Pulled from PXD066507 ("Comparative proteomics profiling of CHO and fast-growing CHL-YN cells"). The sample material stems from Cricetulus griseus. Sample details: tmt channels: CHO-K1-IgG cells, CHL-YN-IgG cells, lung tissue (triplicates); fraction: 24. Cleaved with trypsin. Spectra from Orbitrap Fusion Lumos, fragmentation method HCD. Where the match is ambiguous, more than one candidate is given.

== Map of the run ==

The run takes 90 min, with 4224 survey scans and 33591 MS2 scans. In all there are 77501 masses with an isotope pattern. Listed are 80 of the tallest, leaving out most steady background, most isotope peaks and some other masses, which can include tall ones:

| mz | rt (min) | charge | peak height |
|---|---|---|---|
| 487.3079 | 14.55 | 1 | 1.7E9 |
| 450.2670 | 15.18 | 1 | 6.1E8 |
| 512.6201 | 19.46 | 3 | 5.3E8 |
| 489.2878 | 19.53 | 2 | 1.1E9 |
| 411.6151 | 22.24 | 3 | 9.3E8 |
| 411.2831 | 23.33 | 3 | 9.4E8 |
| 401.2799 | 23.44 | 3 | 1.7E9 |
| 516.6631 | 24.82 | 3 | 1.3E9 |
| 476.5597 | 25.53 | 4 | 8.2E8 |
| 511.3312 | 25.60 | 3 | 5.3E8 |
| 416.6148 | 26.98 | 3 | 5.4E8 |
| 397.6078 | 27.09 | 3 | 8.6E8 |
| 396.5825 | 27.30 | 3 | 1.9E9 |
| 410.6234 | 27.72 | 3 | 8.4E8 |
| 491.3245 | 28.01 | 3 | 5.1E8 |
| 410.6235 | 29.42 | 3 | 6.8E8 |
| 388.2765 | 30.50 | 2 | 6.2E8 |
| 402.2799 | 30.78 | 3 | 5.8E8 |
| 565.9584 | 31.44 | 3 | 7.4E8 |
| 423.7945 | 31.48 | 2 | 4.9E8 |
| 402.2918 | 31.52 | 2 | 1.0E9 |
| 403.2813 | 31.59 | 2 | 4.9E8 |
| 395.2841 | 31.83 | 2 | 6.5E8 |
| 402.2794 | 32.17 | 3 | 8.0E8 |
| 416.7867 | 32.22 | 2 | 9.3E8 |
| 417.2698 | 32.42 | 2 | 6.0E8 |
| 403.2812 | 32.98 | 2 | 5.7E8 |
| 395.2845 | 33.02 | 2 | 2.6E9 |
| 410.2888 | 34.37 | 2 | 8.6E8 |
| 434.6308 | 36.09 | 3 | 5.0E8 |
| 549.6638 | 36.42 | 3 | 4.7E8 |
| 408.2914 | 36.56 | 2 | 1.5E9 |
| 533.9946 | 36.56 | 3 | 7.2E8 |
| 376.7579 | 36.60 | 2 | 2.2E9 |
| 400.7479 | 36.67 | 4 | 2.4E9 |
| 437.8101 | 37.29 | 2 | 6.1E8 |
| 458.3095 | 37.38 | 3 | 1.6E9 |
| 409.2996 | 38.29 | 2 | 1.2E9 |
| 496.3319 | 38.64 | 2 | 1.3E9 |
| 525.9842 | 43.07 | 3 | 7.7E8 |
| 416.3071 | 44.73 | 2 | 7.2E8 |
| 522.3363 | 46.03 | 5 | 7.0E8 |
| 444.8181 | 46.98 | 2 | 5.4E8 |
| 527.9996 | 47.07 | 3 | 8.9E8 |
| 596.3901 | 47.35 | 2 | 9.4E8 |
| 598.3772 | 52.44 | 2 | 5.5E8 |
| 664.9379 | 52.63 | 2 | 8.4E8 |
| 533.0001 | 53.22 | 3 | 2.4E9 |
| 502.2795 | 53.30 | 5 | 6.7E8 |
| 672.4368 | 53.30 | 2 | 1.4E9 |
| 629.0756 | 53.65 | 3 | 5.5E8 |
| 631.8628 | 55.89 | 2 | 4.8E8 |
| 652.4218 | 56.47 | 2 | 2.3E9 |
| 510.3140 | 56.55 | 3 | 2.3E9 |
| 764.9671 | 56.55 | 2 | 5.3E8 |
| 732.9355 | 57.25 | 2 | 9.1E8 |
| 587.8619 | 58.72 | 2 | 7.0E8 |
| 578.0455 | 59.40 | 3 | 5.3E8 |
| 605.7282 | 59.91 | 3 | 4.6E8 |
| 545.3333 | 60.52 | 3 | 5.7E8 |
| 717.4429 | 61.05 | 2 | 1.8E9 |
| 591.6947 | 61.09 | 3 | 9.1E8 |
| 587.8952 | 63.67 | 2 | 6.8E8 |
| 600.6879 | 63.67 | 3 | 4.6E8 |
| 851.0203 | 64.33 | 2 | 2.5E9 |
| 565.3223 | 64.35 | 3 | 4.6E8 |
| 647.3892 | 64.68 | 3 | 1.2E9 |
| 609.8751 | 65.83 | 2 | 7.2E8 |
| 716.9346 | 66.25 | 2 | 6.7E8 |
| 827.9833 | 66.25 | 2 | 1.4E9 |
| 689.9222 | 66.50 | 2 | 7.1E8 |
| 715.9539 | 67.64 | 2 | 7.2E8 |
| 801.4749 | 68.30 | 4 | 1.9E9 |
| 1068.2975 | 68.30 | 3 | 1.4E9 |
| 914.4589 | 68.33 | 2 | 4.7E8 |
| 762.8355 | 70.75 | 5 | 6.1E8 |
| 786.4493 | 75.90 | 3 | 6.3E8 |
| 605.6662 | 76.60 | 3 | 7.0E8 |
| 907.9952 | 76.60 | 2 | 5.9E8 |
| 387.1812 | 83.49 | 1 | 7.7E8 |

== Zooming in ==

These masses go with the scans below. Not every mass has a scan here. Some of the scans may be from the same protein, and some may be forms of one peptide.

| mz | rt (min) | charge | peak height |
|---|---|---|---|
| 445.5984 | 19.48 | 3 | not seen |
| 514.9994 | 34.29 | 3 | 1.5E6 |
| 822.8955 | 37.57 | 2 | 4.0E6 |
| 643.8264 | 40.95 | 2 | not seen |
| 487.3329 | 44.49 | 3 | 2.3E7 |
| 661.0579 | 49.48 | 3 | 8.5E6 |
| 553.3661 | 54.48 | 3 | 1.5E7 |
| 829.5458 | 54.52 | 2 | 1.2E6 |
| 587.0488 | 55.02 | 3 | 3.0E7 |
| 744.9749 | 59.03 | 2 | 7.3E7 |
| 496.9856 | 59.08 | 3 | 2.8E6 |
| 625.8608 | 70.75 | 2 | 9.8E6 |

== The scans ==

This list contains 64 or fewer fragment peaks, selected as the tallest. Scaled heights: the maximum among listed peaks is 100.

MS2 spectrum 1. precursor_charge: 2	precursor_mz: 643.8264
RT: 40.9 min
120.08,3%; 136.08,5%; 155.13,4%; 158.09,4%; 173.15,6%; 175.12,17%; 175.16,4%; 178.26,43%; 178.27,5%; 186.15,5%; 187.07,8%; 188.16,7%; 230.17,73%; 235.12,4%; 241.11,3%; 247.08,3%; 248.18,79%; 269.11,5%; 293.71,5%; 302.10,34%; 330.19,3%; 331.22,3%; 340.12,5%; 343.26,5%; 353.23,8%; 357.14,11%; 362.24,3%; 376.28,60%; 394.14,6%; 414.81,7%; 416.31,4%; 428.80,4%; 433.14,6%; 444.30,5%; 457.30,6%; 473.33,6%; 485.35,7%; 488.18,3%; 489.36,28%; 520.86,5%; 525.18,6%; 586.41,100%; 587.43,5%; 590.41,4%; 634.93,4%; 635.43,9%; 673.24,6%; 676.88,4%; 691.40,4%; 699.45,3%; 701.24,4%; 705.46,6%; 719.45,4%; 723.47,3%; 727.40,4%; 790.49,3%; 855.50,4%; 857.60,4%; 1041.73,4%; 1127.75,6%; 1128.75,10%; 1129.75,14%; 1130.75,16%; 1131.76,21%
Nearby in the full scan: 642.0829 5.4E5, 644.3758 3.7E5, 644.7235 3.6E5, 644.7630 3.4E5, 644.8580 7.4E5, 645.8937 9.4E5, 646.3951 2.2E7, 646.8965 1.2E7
Rank 1: GEDMMHPLK[+229.1629] 99%
Annotated peaks:
* 187.07 = b2+
* 230.17 = whole tag
* 302.10 = b3+
* 362.24 = y4++
* 376.28 = y1+
* 433.14 = b4+
* 489.36 = y2+
* 586.41 = y3+
* 673.24 = a6+
* 701.24 = b6+
* 705.46 = y4-H2O+
* 723.47 = y4+

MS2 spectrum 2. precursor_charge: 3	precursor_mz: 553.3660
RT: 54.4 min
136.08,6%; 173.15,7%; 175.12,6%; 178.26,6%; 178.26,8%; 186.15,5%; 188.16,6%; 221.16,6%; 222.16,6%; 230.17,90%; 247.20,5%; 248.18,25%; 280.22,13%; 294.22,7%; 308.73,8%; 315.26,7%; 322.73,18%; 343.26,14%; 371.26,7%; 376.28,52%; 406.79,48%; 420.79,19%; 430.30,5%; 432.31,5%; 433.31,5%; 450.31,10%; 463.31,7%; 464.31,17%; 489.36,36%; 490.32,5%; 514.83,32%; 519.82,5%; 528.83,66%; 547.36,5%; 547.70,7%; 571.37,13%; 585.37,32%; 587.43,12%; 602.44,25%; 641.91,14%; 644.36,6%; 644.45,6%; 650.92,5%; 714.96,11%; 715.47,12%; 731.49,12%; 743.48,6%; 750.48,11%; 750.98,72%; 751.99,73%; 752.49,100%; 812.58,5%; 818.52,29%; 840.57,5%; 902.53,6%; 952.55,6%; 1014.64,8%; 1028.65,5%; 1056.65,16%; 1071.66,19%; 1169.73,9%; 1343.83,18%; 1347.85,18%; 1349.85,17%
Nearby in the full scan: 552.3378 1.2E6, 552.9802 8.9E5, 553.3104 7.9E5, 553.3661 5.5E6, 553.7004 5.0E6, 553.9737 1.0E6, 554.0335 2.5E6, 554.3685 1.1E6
Rank 1: [+229.1629]-K[+229.1629]GPVSELLK[+229.1629] 99%
Annotated peaks:
* 230.17 = whole tag
* 294.22 = b1++
* 322.73 = b2++
* 371.26 = b3++
* 376.28 = y1+
* 420.79 = b4++
* 464.31 = b5++
* 489.36 = y2+
* 519.82 = b6-H2O++
* 528.83 = b6++
* 547.36 = precursor-H2O+++
* 547.70 = precursor-H2O+++ iso1
* 585.37 = b7++
* 587.43 = b1+
* 602.44 = y3+
* 641.91 = b8++
* 644.45 = b2+
* 731.49 = y4+
* 812.58 = a4+
* 818.52 = y5+
* 840.57 = b4+
* 1014.64 = y7+
* 1028.65 = a6+
* 1056.65 = b6+
* 1071.66 = y8+
* 1169.73 = b7+

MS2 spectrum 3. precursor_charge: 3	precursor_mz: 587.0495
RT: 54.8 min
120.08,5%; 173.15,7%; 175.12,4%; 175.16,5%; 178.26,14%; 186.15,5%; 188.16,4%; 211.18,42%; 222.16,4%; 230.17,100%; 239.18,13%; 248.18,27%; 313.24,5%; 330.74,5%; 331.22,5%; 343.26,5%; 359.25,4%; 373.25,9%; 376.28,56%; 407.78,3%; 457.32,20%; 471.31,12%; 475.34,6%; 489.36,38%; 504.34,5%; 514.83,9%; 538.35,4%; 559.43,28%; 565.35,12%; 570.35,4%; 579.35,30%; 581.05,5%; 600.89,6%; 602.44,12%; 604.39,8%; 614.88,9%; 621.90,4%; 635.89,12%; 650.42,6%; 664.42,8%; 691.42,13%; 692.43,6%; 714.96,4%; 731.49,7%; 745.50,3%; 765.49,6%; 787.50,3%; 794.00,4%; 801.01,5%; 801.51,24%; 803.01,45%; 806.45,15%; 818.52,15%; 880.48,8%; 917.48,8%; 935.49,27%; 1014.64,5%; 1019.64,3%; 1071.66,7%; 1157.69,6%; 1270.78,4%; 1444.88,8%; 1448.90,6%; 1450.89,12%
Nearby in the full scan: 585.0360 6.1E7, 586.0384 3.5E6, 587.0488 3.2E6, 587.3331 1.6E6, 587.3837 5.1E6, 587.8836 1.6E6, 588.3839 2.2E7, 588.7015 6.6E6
Relative to scan 2, the neutral mass is about 101.05 Da heavier. Shared peaks include that scan's y1+, y2+, y3+, y4+, y5+, y7+ and y8+. Shifted by that mass, divided by the ion's charge: scan 2's b2+ to 745.50 (b3+ here), b2++ to 373.25 (b3++ here), b4++ to 471.31 (b5++ here), b5++ to 514.83 (b6++ here), b6+ to 1157.69 (b7+ here).
Rank 1: [+229.1629]-TK[+229.1629]GPVSELLK[+229.1629] 99%
Annotated peaks:
* 230.17 = whole tag
* 331.22 = b1+
* 359.25 = y1-NH3+
* 373.25 = b3++
* 376.28 = y1+
* 471.31 = b5++
* 489.36 = y2+
* 514.83 = b6++
* 570.35 = b7-H2O++
* 579.35 = b7++
* 581.05 = precursor-H2O+++
* 602.44 = y3+
* 635.89 = b8++
* 692.43 = b9++
* 714.96 = y9++
* 731.49 = y4+
* 745.50 = b3+
* 818.52 = y5+
* 1014.64 = y7+
* 1071.66 = y8+
* 1157.69 = b7+
* 1270.78 = b8+

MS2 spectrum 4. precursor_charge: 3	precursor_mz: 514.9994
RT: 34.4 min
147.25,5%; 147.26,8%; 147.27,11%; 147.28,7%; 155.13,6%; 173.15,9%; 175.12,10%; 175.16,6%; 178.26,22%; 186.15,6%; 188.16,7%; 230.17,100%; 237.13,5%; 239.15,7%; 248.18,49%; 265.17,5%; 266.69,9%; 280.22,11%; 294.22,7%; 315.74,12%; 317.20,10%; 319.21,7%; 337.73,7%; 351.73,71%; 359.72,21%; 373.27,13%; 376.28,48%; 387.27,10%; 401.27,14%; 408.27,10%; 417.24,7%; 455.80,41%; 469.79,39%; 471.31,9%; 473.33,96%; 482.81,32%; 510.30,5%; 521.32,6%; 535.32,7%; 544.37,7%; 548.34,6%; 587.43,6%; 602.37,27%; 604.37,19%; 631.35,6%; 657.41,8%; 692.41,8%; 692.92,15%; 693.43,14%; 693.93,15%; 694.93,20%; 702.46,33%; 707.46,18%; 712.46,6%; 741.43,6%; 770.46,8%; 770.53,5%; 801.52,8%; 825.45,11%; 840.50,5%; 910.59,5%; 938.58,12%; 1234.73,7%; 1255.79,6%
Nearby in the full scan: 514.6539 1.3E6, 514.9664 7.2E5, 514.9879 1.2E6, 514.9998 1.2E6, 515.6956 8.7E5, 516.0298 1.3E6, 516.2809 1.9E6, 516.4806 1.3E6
Rank 1: [+229.1629]-K[+229.1629]SVPAPEK[+229.1629] 90%
Annotated peaks:
* 230.17 = whole tag
* 294.22 = b1++
* 337.73 = b2++
* 376.28 = y1+
* 387.27 = b3++
* 471.31 = b5++
* 587.43 = b1+
* 602.37 = y3+
* 770.46 = y5+

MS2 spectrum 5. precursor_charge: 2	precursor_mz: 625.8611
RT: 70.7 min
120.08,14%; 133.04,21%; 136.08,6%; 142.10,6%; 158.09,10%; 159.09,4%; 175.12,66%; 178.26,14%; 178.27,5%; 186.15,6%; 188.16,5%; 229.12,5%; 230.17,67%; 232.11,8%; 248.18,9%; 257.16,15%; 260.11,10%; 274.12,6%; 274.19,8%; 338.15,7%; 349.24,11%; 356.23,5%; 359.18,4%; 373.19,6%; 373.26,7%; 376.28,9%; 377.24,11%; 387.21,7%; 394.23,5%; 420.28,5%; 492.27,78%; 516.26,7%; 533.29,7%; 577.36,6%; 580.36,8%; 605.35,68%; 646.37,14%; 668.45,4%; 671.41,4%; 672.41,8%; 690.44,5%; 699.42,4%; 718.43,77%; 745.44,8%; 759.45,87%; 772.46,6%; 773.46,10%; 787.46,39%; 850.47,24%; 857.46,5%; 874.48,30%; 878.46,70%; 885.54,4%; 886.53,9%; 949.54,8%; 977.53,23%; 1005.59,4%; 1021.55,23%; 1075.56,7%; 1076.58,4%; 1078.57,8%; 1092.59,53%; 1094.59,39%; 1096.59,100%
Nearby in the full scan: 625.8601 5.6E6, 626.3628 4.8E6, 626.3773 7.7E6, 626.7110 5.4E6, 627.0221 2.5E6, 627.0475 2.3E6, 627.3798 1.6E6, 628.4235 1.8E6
Rank 1: [+229.1629]-FDILC[+57.0215]VVR 99%
Annotated peaks:
* 120.08 = F immonium
* 133.04 = C(cam) immonium
* 158.09 = y1-NH3+
* 175.12 = y1+
* 229.12 = int(DI)
* 230.17 = whole tag
* 232.11 = int(C[+57.0215]V-CO)
* 257.16 = y2-NH3+
* 260.11 = int(C[+57.0215]V)
* 274.12 = int(LC[+57.0215])
* 274.19 = y2+
* 349.24 = a1+
* 356.23 = y3-NH3+
* 359.18 = int(C[+57.0215]VV)
* 373.19 = int(LC[+57.0215]V)
* 373.26 = y3+
* 377.24 = b1+
* 387.21 = int(ILC[+57.0215])
* 492.27 = b2+
* 516.26 = y4-NH3+
* 533.29 = y4+
* 577.36 = a3+
* 605.35 = b3+
* 646.37 = y5+
* 690.44 = a4+
* 718.43 = b4+
* 759.45 = y6+
* 850.47 = a5+
* 857.46 = y7-NH3+
* 874.48 = y7+
* 878.46 = b5+
* 949.54 = a6+
* 977.53 = b6+

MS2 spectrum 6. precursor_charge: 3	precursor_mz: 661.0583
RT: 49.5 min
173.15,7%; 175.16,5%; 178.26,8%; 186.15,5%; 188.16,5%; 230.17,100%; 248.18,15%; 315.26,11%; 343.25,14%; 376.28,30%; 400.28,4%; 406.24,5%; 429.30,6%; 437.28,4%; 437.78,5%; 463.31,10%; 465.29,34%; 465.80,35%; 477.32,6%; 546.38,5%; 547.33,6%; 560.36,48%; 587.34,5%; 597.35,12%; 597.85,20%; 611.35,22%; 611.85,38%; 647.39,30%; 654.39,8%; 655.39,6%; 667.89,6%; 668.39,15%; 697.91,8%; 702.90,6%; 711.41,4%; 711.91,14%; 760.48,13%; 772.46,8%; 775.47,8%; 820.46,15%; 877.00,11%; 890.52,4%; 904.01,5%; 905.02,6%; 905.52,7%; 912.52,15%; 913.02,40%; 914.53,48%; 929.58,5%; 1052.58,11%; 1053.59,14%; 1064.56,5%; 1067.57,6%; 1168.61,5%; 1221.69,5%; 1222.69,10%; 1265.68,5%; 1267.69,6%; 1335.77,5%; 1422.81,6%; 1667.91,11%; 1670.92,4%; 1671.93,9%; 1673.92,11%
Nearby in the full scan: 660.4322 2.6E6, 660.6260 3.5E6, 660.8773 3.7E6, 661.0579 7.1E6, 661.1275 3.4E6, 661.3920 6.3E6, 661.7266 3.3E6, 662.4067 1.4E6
Rank 1: [+229.1629]-LGGK[+229.1629]DYELSPSK[+229.1629] 99%
Annotated peaks:
* 230.17 = whole tag
* 315.26 = a1+
* 343.25 = b1+
* 376.28 = y1+
* 400.28 = b2+
* 429.30 = a3+
* 463.31 = y2+
* 465.29 = b5++
* 465.80 = b5++ iso1
* 560.36 = y3+
* 587.34 = int(GGK[+229.1629]D)
* 611.35 = b7++
* 647.39 = y4+
* 655.39 = precursor-NH3+++
* 667.89 = b8++
* 711.41 = b9++
* 760.48 = y5+
* 929.58 = b5+
* 1052.58 = y7+
* 1053.59 = y7+ iso1
* 1221.69 = b7+

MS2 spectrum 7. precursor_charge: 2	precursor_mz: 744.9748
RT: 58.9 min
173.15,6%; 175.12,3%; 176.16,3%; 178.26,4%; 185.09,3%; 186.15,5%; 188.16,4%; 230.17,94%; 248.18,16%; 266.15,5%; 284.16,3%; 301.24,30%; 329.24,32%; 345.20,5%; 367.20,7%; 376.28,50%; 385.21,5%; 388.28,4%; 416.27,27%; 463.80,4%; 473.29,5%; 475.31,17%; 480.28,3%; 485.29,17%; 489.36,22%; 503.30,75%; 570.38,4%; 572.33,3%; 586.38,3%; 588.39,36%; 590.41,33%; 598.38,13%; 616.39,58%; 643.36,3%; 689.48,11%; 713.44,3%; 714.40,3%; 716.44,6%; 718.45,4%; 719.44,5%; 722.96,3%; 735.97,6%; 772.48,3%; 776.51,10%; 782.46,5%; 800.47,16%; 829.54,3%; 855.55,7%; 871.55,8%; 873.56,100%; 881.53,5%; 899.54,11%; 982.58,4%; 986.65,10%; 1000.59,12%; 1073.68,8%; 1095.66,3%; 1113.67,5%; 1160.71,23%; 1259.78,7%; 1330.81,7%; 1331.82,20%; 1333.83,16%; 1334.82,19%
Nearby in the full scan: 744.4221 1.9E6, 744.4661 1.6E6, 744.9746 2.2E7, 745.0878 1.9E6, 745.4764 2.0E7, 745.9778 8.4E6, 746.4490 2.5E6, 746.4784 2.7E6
Rank 1: [+229.1629]-VSSLPSVTLK[+229.1629] 99%
Annotated peaks:
* 185.09 = int(PS)
* 230.17 = whole tag
* 266.15 = int(PSV-H2O)
* 284.16 = int(PSV)
* 301.24 = a1+
* 329.24 = b1+
* 376.28 = y1+
* 385.21 = int(SSLP)
* 388.28 = a2+
* 416.27 = b2+
* 475.31 = a3+
* 485.29 = b3-H2O+
* 489.36 = y2+
* 503.30 = b3+
* 588.39 = a4+
* 590.41 = y3+
* 598.38 = b4-H2O+
* 616.39 = b4+
* 689.48 = y4+
* 713.44 = b5+
* 735.97 = precursor-H2O++
* 772.48 = a6+
* 776.51 = y5+
* 782.46 = b6-H2O+
* 800.47 = b6+
* 855.55 = y6-H2O+
* 871.55 = a7+
* 873.56 = y6+
* 881.53 = b7-H2O+
* 899.54 = b7+
* 982.58 = b8-H2O+
* 986.65 = y7+
* 1000.59 = b8+
* 1073.68 = y8+
* 1095.66 = b9-H2O+
* 1113.67 = b9+
* 1160.71 = y9+

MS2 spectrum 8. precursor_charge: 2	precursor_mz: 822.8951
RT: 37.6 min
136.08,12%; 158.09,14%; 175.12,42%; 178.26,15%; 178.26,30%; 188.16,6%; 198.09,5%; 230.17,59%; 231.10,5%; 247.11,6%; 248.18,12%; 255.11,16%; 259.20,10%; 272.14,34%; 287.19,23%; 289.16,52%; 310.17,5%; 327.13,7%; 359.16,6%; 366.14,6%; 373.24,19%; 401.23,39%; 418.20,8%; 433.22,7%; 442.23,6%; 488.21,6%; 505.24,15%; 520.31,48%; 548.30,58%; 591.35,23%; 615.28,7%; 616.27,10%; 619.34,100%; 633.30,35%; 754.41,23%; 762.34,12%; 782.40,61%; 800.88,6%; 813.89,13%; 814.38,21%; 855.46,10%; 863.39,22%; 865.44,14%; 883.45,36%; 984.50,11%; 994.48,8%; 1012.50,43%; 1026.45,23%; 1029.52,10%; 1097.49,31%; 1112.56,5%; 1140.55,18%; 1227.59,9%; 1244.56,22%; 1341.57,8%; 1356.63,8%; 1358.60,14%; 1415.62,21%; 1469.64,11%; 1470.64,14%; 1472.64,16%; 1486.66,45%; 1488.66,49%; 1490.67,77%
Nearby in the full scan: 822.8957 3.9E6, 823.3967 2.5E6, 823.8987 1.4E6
Rank 1: [+229.1629]-GNFAYTEQSENR 99%
Annotated peaks:
* 136.08 = Y immonium
* 158.09 = y1-NH3+
* 175.12 = y1+
* 230.17 = whole tag
* 231.10 = int(TE)
* 259.20 = a1+
* 272.14 = y2-NH3+
* 287.19 = b1+
* 289.16 = y2+
* 359.16 = int(TEQ)
* 373.24 = a2+
* 401.23 = b2+
* 418.20 = y3+
* 488.21 = y4-NH3+
* 505.24 = y4+
* 520.31 = a3+
* 548.30 = b3+
* 591.35 = a4+
* 615.28 = y5-H2O+
* 616.27 = y5-NH3+
* 619.34 = b4+
* 633.30 = y5+
* 754.41 = a5+
* 762.34 = y6+
* 782.40 = b5+
* 813.89 = precursor-H2O++
* 814.38 = precursor-NH3++
* 855.46 = a6+
* 863.39 = y7+
* 865.44 = b6-H2O+
* 883.45 = b6+
* 984.50 = a7+
* 994.48 = b7-H2O+
* 1012.50 = b7+
* 1026.45 = y8+
* 1097.49 = y9+
* 1112.56 = a8+
* 1140.55 = b8+
* 1227.59 = b9+
* 1244.56 = y10+
* 1341.57 = y11-NH3+
* 1356.63 = b10+
* 1358.60 = y11+

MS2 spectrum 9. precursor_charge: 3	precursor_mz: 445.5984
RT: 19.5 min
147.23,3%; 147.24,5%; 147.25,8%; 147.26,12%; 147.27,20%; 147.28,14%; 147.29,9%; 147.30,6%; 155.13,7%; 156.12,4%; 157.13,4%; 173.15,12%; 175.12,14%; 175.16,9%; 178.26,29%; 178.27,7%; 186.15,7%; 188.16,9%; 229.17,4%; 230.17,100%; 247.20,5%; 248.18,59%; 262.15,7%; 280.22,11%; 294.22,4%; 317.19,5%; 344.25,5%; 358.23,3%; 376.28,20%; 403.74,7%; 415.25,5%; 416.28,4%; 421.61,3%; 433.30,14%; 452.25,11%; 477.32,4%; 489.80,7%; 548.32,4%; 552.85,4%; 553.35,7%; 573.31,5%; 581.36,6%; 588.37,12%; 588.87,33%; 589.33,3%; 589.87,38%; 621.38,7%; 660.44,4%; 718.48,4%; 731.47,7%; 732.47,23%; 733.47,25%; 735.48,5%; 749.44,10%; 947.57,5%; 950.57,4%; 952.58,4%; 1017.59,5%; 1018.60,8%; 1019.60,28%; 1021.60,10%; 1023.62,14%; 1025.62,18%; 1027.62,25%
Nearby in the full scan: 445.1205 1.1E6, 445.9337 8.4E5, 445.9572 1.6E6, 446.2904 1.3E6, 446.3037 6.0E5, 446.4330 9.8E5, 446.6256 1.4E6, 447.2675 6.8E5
Rank 1: unassigned

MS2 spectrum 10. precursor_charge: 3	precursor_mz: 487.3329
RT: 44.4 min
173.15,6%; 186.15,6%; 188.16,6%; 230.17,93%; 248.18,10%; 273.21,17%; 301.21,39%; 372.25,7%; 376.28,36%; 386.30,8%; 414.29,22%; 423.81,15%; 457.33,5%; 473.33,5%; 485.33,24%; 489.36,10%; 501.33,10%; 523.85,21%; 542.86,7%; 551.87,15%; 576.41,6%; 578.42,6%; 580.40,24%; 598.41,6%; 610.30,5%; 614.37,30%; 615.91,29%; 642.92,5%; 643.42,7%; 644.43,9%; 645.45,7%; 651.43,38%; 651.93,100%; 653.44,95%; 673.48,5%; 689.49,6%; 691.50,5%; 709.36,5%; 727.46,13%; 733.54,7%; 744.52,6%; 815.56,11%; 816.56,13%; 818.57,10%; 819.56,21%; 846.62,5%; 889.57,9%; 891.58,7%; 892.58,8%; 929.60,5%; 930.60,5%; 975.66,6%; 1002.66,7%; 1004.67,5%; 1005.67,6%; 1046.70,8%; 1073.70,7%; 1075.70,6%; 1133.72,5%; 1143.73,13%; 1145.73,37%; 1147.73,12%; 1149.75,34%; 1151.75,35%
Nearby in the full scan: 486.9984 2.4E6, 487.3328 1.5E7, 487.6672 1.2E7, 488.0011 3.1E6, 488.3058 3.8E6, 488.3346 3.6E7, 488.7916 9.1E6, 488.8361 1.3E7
Rank 1: [+229.1629]-AIAEIK[+229.1629]K[+229.1629] 95%
Annotated peaks:
* 230.17 = whole tag
* 273.21 = a1+
* 301.21 = b1+
* 376.28 = y1+
* 386.30 = a2+
* 414.29 = b2+
* 423.81 = y3++
* 457.33 = a3+
* 485.33 = b3+
* 523.85 = y5++
* 542.86 = b6++
* 580.40 = y6++
* 614.37 = b4+
* 727.46 = b5+
* 733.54 = y2+
* 846.62 = y3+
* 975.66 = y4+
* 1046.70 = y5+

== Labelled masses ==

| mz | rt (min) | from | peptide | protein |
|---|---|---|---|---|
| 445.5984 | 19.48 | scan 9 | unassigned | - |
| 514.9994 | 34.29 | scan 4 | [+229.1629]-K[+229.1629]SVPAPEK[+229.1629] | Protein SCAF11-like protein (A0A061IFK5) |
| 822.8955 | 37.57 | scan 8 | [+229.1629]-GNFAYTEQSENR | Protein SCAF11-like protein (A0A061IFK5) |
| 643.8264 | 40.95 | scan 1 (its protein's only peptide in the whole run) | GEDMMHPLK[+229.1629] | Dnaja2 (rests on one peptide) |
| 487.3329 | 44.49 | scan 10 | [+229.1629]-AIAEIK[+229.1629]K[+229.1629] | Sdhb |
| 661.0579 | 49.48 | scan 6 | [+229.1629]-LGGK[+229.1629]DYELSPSK[+229.1629] | Ctsd |
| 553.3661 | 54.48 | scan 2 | [+229.1629]-K[+229.1629]GPVSELLK[+229.1629] | Ctsd |
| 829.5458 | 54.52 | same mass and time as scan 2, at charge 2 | [+229.1629]-K[+229.1629]GPVSELLK[+229.1629] | Ctsd |
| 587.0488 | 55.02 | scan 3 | [+229.1629]-TK[+229.1629]GPVSELLK[+229.1629] | Ctsd |
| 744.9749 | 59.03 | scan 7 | [+229.1629]-VSSLPSVTLK[+229.1629] | Ctsd |
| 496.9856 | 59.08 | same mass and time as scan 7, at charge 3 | [+229.1629]-VSSLPSVTLK[+229.1629] | Ctsd |
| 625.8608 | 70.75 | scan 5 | [+229.1629]-FDILC[+57.0215]VVR | Mcm2 |

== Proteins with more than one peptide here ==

- Scans 2, 3, 6 and 7: 4 peptides of Cathepsin D (Ctsd, G3I4W7). These scans cover residues 63-72 and 328-349 of its 408 residues.
- Scans 4 and 8: 2 peptides of Protein SCAF11-like protein (H671_2g5574, A0A061IFK5). These scans cover residues 653-660 and 1333-1344 of its 1725 residues.